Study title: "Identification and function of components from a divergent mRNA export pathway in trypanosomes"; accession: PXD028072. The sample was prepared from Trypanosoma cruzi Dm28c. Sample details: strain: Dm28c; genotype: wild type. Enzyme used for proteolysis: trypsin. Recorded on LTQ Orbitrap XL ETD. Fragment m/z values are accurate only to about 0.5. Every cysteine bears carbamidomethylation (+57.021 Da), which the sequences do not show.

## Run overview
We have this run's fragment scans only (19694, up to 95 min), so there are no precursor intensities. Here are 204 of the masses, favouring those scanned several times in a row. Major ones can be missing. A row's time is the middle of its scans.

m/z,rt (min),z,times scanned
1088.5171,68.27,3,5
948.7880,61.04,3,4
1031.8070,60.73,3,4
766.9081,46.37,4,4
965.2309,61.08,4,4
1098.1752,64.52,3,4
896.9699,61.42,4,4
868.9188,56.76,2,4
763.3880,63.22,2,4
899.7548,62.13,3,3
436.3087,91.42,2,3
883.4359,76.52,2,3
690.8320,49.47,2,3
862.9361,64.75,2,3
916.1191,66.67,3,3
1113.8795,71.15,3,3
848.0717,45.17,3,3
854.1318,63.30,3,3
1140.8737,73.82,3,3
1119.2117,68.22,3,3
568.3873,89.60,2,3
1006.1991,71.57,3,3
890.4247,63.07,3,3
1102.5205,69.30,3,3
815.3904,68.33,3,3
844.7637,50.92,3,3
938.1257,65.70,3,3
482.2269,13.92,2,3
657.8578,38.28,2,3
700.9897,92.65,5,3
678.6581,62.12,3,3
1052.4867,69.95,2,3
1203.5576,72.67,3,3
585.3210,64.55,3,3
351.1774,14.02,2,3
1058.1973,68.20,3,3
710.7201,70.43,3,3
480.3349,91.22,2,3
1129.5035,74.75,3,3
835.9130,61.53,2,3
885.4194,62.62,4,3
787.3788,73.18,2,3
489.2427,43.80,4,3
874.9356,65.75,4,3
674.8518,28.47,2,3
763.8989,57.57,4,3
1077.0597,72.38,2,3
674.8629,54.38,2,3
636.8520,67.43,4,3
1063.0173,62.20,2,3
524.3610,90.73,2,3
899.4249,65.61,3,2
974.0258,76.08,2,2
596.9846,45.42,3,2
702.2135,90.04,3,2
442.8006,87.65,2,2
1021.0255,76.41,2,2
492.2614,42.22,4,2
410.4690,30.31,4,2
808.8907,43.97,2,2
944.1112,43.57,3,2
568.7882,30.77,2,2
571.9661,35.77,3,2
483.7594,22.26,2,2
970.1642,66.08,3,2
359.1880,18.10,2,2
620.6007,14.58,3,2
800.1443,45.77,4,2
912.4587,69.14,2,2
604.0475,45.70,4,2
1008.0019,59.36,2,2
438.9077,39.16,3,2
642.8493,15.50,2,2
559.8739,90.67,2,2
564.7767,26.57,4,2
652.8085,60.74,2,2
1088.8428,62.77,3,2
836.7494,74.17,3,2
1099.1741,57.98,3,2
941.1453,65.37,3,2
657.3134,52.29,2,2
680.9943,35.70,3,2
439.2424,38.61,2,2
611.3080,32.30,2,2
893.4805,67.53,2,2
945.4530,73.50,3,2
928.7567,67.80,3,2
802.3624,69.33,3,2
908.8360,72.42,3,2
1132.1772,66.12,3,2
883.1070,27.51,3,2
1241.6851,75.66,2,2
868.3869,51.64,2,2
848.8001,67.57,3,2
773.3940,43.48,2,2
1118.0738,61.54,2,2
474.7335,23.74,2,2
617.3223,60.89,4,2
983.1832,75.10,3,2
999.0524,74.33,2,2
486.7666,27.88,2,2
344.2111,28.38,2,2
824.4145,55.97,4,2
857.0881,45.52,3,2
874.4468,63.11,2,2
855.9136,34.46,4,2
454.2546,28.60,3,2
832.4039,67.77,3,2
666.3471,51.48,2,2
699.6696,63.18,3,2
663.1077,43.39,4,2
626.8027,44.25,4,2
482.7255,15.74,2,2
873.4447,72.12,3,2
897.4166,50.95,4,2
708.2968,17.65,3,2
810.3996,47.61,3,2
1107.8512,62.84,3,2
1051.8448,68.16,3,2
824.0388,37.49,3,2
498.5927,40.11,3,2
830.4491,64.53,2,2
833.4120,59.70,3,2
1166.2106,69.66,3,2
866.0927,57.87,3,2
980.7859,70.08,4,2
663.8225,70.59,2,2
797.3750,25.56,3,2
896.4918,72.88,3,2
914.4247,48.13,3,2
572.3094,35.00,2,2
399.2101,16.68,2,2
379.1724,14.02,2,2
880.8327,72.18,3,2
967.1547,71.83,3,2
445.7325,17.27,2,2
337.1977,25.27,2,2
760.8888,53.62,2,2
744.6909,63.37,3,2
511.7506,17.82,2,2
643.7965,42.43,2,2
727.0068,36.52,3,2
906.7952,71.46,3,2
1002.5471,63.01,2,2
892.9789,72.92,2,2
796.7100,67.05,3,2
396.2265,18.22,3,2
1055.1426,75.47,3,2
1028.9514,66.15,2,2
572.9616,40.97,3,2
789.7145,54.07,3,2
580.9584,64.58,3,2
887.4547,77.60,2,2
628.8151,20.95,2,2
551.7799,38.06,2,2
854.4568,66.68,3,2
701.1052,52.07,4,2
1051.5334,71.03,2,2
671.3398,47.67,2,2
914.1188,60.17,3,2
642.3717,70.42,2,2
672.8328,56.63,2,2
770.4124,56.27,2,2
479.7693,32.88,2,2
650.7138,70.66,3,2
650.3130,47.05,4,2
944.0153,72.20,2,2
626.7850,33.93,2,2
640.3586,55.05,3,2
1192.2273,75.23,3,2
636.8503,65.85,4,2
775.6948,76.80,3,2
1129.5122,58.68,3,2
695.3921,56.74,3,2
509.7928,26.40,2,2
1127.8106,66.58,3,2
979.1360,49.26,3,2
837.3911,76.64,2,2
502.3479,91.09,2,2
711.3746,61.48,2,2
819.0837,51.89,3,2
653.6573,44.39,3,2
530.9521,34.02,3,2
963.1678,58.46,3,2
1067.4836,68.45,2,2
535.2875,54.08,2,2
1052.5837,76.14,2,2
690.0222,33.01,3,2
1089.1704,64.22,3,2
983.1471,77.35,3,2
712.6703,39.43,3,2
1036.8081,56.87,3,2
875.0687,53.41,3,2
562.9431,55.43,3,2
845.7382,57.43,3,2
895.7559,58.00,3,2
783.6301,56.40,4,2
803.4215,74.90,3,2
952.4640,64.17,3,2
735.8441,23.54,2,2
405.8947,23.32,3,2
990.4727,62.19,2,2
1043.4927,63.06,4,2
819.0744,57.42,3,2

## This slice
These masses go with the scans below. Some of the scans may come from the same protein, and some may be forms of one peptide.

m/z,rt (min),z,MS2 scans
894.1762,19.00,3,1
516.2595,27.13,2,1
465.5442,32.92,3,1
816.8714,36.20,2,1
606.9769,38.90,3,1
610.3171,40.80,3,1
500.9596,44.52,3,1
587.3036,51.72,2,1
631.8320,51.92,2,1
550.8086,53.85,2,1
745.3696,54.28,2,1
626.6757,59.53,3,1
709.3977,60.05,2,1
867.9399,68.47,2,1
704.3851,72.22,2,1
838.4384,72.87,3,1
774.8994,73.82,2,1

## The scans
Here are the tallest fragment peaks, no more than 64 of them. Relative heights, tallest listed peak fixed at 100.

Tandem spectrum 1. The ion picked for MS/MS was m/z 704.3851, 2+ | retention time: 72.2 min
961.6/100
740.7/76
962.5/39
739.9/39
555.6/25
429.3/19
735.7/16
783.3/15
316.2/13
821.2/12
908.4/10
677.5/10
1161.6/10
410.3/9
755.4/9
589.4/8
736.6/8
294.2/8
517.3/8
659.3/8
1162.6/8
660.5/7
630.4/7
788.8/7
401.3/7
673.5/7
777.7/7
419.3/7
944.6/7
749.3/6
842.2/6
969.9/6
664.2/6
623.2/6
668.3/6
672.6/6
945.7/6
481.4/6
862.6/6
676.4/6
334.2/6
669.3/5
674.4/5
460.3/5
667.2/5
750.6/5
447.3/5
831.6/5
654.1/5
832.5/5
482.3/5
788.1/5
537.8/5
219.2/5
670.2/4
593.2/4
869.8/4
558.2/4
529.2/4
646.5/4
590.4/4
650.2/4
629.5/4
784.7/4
Candidate sequences:
- VFSIPSFLGLGDR: 90%
From: Uncharacterized protein (C3747_10g112, A0A2V2XEL5)
Matched peaks: 219.2 [a(2)], 316.2 [b(3)-H2O], 334.2 [b(3)], 419.3 [a(4)], 429.3 [b(4)-H2O], 447.3 [b(4)], 460.3 [y(4)], 517.3 [y(5)], 630.4 [y(6)], 961.6 [y(9)], 962.5 [y(9) iso1], 1161.6 [y(11)], 1162.6 [y(11) iso1]

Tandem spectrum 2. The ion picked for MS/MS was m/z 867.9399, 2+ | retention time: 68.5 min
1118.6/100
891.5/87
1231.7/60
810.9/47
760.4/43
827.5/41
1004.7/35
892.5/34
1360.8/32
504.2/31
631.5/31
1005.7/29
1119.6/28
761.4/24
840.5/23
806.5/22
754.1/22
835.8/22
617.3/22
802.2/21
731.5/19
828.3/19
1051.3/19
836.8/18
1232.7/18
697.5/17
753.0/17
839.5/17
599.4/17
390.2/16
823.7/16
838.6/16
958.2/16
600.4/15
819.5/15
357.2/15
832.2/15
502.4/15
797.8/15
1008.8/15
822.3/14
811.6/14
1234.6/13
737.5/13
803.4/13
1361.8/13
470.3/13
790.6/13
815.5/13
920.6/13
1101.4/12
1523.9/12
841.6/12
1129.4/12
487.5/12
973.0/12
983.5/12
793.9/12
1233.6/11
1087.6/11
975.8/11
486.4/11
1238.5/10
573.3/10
Candidate sequences:
- NPYEINLMEELTLR: 99%
From: Probable eukaryotic initiation factor 4A (C3747_70g143, A0A2V2V3D3)
Matched peaks: 357.2 [b(3)-H2O], 502.4 [y(4)], 504.2 [b(4)], 617.3 [b(5)], 631.5 [y(5)], 731.5 [b(6)], 760.4 [y(6)], 761.4 [y(6) iso1], 810.9 [y(13)++], 827.5 [b(7)-NH3], 828.3 [b(7)-NH3 iso1], 891.5 [y(7)], 892.5 [y(7) iso1], 1004.7 [y(8)], 1005.7 [y(8) iso1], 1087.6 [b(9)-NH3], 1118.6 [y(9)], 1119.6 [y(9) iso1], 1231.7 [y(10)], 1232.7 [y(10) iso1], 1360.8 [y(11)], 1361.8 [y(11) iso1], 1523.9 [y(12)]

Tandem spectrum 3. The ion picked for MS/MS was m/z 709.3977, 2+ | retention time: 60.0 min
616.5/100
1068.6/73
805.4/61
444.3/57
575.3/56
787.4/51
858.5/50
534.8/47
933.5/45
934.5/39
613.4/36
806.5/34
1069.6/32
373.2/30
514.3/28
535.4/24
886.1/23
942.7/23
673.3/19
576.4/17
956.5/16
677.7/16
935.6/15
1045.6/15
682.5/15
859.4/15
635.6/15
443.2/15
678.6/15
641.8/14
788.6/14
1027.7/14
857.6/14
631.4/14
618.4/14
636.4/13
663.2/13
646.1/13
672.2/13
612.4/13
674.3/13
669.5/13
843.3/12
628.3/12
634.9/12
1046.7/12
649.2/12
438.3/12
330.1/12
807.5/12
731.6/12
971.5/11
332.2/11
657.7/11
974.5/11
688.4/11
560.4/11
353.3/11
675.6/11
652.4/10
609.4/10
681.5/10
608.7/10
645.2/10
Candidate sequences:
- VSYPIAVIMAPTR: 99%
From: Probable eukaryotic initiation factor 4A (C4B63_2g782, A0A2V2W284)
Matched peaks: 332.2 [b(3)-H2O], 373.2 [y(3)], 444.3 [y(4)], 534.8 [y(10)++], 560.4 [b(5)], 575.3 [y(5)], 576.4 [y(5) iso1], 613.4 [b(6)-H2O], 616.5 [y(11)++], 631.4 [b(6)], 688.4 [y(6)], 787.4 [y(7)], 788.6 [y(7) iso1], 858.5 [y(8)], 859.4 [y(8) iso1], 956.5 [b(9)-H2O], 971.5 [y(9)], 974.5 [b(9)], 1027.7 [b(10)-H2O], 1045.6 [b(10)], 1046.7 [b(10) iso1], 1068.6 [y(10)], 1069.6 [y(10) iso1]

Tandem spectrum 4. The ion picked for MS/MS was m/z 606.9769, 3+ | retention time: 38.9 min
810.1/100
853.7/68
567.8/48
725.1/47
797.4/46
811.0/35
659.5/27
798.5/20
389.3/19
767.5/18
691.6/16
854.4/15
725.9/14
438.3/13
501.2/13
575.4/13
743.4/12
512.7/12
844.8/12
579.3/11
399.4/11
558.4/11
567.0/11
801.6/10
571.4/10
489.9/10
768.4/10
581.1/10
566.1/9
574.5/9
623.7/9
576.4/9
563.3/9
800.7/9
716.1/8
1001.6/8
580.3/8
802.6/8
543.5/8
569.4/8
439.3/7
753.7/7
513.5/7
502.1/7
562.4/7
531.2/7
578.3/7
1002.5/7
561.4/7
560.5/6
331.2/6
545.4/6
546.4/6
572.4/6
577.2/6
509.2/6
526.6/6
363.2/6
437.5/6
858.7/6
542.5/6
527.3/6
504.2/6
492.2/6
Candidate sequences:
- ISGLMADHNLGSNAPPPK: 99%
From: Elongation of fatty acids protein (TCDM_05393, V5BND3)
Matched peaks: 438.3 [y(4)], 509.2 [y(5)], 659.5 [y(13)++], 691.6 [b(14)++], 725.1 [y(14)++], 767.5 [y(8)], 768.4 [y(8) iso1], 797.4 [a(8)], 810.1 [y(16)++], 853.7 [y(17)++]

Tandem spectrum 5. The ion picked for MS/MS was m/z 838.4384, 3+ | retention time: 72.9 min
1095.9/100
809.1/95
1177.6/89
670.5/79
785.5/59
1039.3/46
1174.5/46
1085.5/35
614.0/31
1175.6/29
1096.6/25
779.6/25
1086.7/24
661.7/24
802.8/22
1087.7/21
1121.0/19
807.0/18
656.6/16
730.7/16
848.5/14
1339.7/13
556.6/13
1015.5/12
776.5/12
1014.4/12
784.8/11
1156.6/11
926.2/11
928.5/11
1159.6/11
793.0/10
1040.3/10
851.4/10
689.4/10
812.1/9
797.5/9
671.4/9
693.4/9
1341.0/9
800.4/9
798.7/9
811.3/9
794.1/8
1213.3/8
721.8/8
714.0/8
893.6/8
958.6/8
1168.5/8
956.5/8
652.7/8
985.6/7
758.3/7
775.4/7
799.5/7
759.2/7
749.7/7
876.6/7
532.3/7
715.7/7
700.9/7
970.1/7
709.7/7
Candidate sequences:
- IEKELDTVINAIPGEIDPELYAA: 90%
From: Probable eukaryotic initiation factor 4A (C3747_70g143, A0A2V2V3D3)
Matched peaks: 614.0 [b(11)++], 670.5 [b(12)++], 812.1 [b(15)++], 926.2 [b(17)++], 928.5 [b(8)], 1039.3 [b(19)++], 1095.9 [b(20)++], 1174.5 [y(11)], 1175.6 [y(11) iso1], 1339.7 [b(12)]

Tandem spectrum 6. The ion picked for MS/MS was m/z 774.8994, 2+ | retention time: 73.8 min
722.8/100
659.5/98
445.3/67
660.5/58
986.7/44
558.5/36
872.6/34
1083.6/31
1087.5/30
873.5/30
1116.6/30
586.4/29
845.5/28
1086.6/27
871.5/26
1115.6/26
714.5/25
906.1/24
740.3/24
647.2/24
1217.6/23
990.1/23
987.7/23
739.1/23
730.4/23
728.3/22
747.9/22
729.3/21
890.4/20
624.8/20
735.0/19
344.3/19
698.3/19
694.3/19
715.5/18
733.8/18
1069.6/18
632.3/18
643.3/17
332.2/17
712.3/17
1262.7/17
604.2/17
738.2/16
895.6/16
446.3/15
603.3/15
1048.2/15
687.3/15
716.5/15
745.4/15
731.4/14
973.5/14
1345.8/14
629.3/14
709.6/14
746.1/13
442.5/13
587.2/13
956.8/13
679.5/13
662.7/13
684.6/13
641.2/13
Candidate sequences:
- DNGFEDVITIIQGK: 99%
From: type I protein arginine methyltransferase (TCDM_04976, V5BF38)
Matched peaks: 332.2 [y(3)], 445.3 [y(4)], 446.3 [y(4) iso1], 558.5 [y(5) or y(10)++], 659.5 [y(6)], 871.5 [y(8)], 890.4 [b(8)], 973.5 [b(9)-H2O], 986.7 [y(9)], 987.7 [y(9) iso1], 1086.6 [b(10)-H2O], 1087.5 [b(10)-NH3], 1115.6 [y(10)], 1217.6 [b(11)], 1262.7 [y(11)], 1345.8 [b(12)]

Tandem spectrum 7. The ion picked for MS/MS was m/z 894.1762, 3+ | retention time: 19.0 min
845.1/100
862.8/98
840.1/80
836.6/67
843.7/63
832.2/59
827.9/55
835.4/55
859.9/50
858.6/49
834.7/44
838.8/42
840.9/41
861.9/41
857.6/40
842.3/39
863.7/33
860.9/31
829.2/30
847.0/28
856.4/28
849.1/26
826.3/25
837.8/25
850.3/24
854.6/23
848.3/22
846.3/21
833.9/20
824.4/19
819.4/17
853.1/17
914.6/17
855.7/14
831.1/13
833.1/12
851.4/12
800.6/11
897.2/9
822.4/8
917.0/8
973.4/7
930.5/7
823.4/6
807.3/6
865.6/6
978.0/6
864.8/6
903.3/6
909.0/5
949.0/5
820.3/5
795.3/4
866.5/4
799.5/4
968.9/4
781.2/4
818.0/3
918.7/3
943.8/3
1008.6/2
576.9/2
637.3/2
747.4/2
Candidate sequences: no confident match

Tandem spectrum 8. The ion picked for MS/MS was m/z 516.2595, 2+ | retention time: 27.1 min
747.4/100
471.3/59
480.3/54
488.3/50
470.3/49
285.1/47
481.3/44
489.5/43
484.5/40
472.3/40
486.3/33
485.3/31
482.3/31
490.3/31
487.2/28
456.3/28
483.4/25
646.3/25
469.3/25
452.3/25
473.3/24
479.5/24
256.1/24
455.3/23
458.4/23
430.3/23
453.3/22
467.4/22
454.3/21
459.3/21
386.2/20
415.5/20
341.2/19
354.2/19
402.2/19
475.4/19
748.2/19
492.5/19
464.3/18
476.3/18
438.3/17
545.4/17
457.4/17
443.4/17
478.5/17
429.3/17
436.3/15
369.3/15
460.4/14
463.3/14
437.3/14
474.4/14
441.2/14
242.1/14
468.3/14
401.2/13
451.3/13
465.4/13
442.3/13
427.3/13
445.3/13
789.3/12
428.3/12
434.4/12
Candidate sequences:
- NGITSESPAR: 55%
- another sequence or form: 45%
From: Probable eukaryotic initiation factor 4A (C4B63_2g782, A0A2V2W284), if the peptide is right
Matched peaks: 285.1 [b(3)], 369.3 [b(4)-NH3], 386.2 [b(4)], 430.3 [y(4)], 646.3 [y(6)], 747.4 [y(7)], 748.2 [y(7) iso1]

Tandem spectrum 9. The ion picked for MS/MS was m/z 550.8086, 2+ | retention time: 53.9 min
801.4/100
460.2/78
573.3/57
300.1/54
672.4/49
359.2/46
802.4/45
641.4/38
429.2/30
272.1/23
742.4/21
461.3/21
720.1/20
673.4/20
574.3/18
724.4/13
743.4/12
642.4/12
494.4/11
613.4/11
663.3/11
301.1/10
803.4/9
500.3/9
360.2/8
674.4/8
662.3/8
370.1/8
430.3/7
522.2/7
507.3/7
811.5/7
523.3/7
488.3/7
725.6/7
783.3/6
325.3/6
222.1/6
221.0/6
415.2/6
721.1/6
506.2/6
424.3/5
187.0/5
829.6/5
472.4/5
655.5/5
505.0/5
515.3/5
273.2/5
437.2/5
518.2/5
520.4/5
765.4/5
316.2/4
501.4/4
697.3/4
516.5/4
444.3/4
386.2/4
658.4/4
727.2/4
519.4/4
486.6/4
Candidate sequences:
- LWEVLTSPR: 99%
From: Elongation of fatty acids protein (TCDM_05393, V5BND3)
Matched peaks: 272.1 [y(2) or a(2)], 300.1 [b(2)], 359.2 [y(3)], 360.2 [y(3) iso1], 429.2 [b(3)], 430.3 [b(3) iso1], 460.2 [y(4)], 461.3 [y(4) iso1], 494.4 [y(8)++], 500.3 [a(4)], 573.3 [y(5)], 574.3 [y(5) iso1], 641.4 [b(5)], 642.4 [b(5) iso1], 672.4 [y(6)], 673.4 [y(6) iso1], 724.4 [b(6)-H2O], 742.4 [b(6)], 743.4 [b(6) iso1], 801.4 [y(7)], 802.4 [y(7) iso1], 811.5 [b(7)-H2O], 829.6 [b(7)]

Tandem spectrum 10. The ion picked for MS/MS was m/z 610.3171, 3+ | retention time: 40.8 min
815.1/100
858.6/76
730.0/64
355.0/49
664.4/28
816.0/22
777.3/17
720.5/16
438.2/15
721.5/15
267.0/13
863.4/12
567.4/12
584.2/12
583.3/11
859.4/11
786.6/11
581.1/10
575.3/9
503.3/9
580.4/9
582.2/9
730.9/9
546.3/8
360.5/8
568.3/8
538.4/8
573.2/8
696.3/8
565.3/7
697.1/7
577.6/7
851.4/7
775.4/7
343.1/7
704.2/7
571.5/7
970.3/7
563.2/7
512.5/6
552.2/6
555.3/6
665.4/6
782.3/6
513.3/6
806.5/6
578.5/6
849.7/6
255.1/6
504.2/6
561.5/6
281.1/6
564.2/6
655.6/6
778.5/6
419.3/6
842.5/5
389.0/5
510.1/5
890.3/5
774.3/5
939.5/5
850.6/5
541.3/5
Candidate sequences:
- ISGLMADHNLGPNAPPPK: 99%
From: a variant or close relative of Elongation of fatty acids protein (TCDM_05393, V5BND3)
Matched peaks: 438.2 [y(4)], 546.3 [b(11)-H2O++], 571.5 [y(11)++], 573.2 [b(6)], 664.4 [y(13)++], 696.3 [b(14)++], 720.5 [y(7)], 730.0 [y(14)++], 777.3 [y(8)], 778.5 [y(8) iso1], 786.6 [y(15)++], 815.1 [y(16)++], 858.6 [y(17)++], 890.3 [y(9)], 939.5 [b(9)]

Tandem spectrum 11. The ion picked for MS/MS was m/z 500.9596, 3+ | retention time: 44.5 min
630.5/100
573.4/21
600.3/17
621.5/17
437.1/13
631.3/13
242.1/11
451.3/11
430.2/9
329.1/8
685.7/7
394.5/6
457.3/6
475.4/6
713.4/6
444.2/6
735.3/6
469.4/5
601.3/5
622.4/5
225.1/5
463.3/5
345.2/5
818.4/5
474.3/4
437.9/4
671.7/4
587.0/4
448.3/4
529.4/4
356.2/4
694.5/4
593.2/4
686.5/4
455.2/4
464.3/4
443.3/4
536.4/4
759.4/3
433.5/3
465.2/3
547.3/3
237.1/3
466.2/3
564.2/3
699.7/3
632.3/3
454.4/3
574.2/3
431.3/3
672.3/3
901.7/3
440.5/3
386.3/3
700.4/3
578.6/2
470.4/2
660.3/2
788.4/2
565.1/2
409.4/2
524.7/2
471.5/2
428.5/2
Candidate sequences:
- LQNPVHVLVATPGR: 99%
From: Probable eukaryotic initiation factor 4A (C3747_70g143, A0A2V2V3D3)
Matched peaks: 225.1 [b(2)-NH3], 242.1 [b(2)], 329.1 [y(3)], 356.2 [b(3)], 430.2 [y(4)], 431.3 [y(4) iso1], 451.3 [b(8)++], 573.4 [y(11)++], 600.3 [y(6)], 601.3 [y(6) iso1], 621.5 [y(12)-H2O++], 630.5 [y(12)++], 672.3 [b(6)-NH3], 713.4 [y(7)], 788.4 [b(7)]

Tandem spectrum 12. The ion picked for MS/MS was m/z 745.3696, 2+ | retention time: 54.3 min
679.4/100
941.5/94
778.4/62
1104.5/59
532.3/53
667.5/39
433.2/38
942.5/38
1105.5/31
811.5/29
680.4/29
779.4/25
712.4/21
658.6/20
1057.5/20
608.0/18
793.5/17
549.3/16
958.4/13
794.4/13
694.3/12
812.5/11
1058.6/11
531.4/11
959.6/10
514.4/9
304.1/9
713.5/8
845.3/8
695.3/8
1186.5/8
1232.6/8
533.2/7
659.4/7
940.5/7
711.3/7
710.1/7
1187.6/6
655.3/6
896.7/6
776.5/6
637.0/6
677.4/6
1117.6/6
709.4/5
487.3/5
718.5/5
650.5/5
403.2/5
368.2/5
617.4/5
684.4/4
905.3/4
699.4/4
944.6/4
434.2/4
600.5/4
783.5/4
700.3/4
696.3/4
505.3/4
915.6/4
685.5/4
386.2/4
Candidate sequences:
- GVTQYYVFVEER: 99%
From: Probable eukaryotic initiation factor 4A (C3747_70g143, A0A2V2V3D3)
Matched peaks: 304.1 [y(2)], 368.2 [b(4)-H2O], 386.2 [b(4)], 433.2 [y(3)], 434.2 [y(3) iso1], 514.4 [y(4)-H2O], 531.4 [b(5)-H2O], 532.3 [y(4)], 533.2 [y(4) iso1], 549.3 [b(5)], 608.0 [y(9)-H2O++], 667.5 [y(10)++], 679.4 [y(5)], 680.4 [y(5) iso1], 694.3 [b(6)-H2O], 712.4 [b(6)], 713.5 [b(6) iso1], 778.4 [y(6)], 779.4 [y(6) iso1], 783.5 [a(7)], 793.5 [b(7)-H2O], 811.5 [b(7)], 812.5 [b(7) iso1], 940.5 [b(8)-H2O], 941.5 [y(7)], 942.5 [y(7) iso1], 958.4 [b(8)], 959.6 [b(8) iso1], 1057.5 [b(9)], 1058.6 [b(9) iso1], 1104.5 [y(8)], 1105.5 [y(8) iso1], 1186.5 [b(10)], 1187.6 [b(10) iso1], 1232.6 [y(9)]

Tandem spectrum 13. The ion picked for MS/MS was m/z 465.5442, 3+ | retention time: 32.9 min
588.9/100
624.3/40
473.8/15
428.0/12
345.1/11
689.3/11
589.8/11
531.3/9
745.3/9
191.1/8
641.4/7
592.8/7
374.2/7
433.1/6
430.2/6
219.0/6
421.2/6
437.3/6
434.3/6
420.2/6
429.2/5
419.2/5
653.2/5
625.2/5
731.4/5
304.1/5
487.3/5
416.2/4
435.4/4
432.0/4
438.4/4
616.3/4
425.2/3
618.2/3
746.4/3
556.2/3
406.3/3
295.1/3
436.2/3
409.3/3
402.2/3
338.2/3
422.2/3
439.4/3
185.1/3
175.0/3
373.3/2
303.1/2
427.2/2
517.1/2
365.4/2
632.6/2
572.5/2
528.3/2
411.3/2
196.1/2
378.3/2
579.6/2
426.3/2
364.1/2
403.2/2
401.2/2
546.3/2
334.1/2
Candidate sequences:
- FADDDRELEER: 99%
From: Probable eukaryotic initiation factor 4A (C4B63_2g782, A0A2V2W284)
Matched peaks: 175.0 [y(1)], 219.0 [b(2)], 304.1 [y(2)], 334.1 [b(3)], 433.1 [y(3)], 473.8 [y(7)++], 531.3 [y(8)++], 588.9 [y(9)++], 624.3 [y(10)++]

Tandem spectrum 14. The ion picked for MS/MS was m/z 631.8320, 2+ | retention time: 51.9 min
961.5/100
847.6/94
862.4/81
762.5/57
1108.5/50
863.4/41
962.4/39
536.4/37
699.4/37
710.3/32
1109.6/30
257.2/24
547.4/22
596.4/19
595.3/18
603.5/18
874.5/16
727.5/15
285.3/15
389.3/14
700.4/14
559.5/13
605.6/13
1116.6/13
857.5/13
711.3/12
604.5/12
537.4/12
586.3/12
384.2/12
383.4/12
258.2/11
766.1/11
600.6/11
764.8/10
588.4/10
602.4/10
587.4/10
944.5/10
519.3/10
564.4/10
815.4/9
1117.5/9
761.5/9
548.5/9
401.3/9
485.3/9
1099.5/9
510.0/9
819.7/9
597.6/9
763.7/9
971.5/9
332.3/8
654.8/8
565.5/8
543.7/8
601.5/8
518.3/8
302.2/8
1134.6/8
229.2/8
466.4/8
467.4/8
Candidate sequences: none found

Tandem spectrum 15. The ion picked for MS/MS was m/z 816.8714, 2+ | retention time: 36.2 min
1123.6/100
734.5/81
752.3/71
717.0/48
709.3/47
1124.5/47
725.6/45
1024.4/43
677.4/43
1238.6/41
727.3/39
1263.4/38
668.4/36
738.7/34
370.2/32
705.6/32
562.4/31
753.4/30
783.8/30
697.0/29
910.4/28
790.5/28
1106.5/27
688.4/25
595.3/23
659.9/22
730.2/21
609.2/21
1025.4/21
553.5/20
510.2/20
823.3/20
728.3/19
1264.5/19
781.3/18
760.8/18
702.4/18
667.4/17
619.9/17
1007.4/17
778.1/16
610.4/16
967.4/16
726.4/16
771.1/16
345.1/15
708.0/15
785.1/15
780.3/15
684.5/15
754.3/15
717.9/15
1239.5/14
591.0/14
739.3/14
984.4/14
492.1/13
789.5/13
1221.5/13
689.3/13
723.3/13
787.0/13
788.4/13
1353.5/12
Candidate sequences:
- GVGRPQNNSNVDDGGF: 99%
From: Probable eukaryotic initiation factor 4A (C4B63_2g782, A0A2V2W284)
Matched peaks: 370.2 [b(4)], 492.1 [y(5)-H2O], 510.2 [y(5)], 562.4 [b(11)++], 595.3 [b(6)], 609.2 [y(6)], 619.9 [b(12)++], 677.4 [b(13)++], 709.3 [b(7)], 723.3 [y(7)], 734.5 [b(15)++], 738.7 [y(14)++], 788.4 [y(15)++], 823.3 [b(8)], 910.4 [b(9)], 1007.4 [b(10)-NH3], 1024.4 [b(10)], 1025.4 [b(10) iso1], 1106.5 [b(11)-NH3], 1123.6 [b(11)], 1124.5 [b(11) iso1], 1221.5 [b(12)-NH3], 1238.6 [b(12)], 1239.5 [b(12) iso1], 1263.4 [y(12)], 1264.5 [y(12) iso1], 1353.5 [b(13)]

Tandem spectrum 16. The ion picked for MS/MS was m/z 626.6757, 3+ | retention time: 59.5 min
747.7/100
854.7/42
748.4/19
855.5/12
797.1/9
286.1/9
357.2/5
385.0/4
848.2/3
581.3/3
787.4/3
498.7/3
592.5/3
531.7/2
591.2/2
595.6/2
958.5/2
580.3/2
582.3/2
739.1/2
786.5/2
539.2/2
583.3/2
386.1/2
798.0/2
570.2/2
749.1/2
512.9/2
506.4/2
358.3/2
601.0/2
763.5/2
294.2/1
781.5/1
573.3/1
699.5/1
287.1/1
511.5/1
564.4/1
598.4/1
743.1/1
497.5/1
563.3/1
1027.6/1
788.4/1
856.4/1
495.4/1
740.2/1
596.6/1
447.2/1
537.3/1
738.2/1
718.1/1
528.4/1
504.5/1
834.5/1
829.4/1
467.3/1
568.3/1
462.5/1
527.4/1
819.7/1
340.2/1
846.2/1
Candidate sequences:
- GLDVPNVAHVIQYDLPK: 90%
From: Probable eukaryotic initiation factor 4A (C4B63_2g782, A0A2V2W284)
Matched peaks: 286.1 [b(3)], 357.2 [y(3)], 358.3 [y(3) iso1], 385.0 [b(4)], 498.7 [y(13)+++], 531.7 [y(14)+++], 592.5 [y(10)++], 747.7 [y(13)++], 748.4 [b(8)-H2O], 797.1 [y(14)++], 854.7 [y(15)++], 958.5 [y(8)-NH3]

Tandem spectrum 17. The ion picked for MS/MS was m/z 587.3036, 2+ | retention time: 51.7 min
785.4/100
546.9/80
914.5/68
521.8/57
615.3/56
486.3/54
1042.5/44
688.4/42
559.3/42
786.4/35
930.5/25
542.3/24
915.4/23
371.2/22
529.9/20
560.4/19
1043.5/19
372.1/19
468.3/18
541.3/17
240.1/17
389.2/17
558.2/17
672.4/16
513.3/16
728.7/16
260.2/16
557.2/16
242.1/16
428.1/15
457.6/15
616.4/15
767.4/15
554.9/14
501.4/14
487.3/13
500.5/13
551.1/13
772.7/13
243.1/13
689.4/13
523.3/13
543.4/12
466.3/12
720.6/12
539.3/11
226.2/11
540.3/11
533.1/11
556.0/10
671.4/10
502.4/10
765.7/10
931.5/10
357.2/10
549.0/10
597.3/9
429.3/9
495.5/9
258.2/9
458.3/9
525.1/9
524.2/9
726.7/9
Candidate sequences:
- DKLEEGLEQI: 99%
From: Mucin-associated surface protein (MASP) (TCDM_13844, V5AXX0)
Matched peaks: 226.2 [b(2)-H2O], 242.1 [y(2)-H2O], 260.2 [y(2)], 357.2 [b(3)], 371.2 [y(3)-H2O], 389.2 [y(3)], 458.3 [a(4)], 468.3 [b(4)-H2O], 486.3 [b(4)], 487.3 [b(4) iso1], 521.8 [b(9)++], 529.9 [y(9)++], 541.3 [y(5)-H2O], 542.3 [y(5)-NH3], 559.3 [y(5)], 560.4 [y(5) iso1], 597.3 [b(5)-H2O], 615.3 [b(5)], 616.4 [b(5) iso1], 671.4 [y(6)-NH3], 672.4 [b(6)], 688.4 [y(6)], 689.4 [y(6) iso1], 767.4 [b(7)-H2O], 785.4 [b(7)], 786.4 [b(7) iso1], 914.5 [b(8)], 915.4 [b(8) iso1], 930.5 [y(8)], 931.5 [y(8) iso1], 1042.5 [b(9)], 1043.5 [b(9) iso1]

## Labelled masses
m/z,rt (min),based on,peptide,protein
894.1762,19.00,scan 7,unknown,-
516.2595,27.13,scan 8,NGITSESPAR (uncertain),"Probable eukaryotic initiation factor 4A (A0A2V2W284), if the peptide is right"
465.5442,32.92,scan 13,FADDDRELEER,Probable eukaryotic initiation factor 4A (A0A2V2W284)
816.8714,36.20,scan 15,GVGRPQNNSNVDDGGF,Probable eukaryotic initiation factor 4A (A0A2V2W284)
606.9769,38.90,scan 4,ISGLMADHNLGSNAPPPK,Elongation of fatty acids protein (V5BND3)
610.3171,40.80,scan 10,ISGLMADHNLGPNAPPPK,a variant or close relative of Elongation of fatty acids protein (V5BND3)
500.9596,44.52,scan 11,LQNPVHVLVATPGR,Probable eukaryotic initiation factor 4A (A0A2V2V3D3)
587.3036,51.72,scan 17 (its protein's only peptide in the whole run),DKLEEGLEQI,Mucin-associated surface protein (MASP) (V5AXX0) (rests on one peptide)
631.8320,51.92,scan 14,unknown,-
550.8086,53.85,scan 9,LWEVLTSPR,Elongation of fatty acids protein (V5BND3)
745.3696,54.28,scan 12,GVTQYYVFVEER,Probable eukaryotic initiation factor 4A (A0A2V2V3D3)
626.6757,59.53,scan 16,GLDVPNVAHVIQYDLPK,Probable eukaryotic initiation factor 4A (A0A2V2W284)
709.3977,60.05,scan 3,VSYPIAVIMAPTR,Probable eukaryotic initiation factor 4A (A0A2V2W284)
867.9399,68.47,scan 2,NPYEINLMEELTLR,Probable eukaryotic initiation factor 4A (A0A2V2V3D3)
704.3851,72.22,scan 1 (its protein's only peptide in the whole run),VFSIPSFLGLGDR,Uncharacterized protein (A0A2V2XEL5) (rests on one peptide)
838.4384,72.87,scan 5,IEKELDTVINAIPGEIDPELYAA,Probable eukaryotic initiation factor 4A (A0A2V2V3D3)
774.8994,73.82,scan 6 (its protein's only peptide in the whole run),DNGFEDVITIIQGK,type I protein arginine methyltransferase (V5BF38) (rests on one peptide)

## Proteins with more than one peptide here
- Scans 2, 5, 11 and 12: 4 peptides of Probable eukaryotic initiation factor 4A (C3747_70g143, A0A2V2V3D3). These scans cover residues 147-160, 229-254 and 384-406 of its 406 residues.
- Scans 3, 13, 15 and 16: 4 peptides of Probable eukaryotic initiation factor 4A (C4B63_2g782, A0A2V2W284). These scans cover residues 180-190, 416-428, 654-670 and 783-798 of its 810 residues. Scan 8 may belong here too.
- Scans 4, 9 and 10: 3 peptides of Elongation of fatty acids protein (TCDM_05393, V5BND3) or of its close relatives.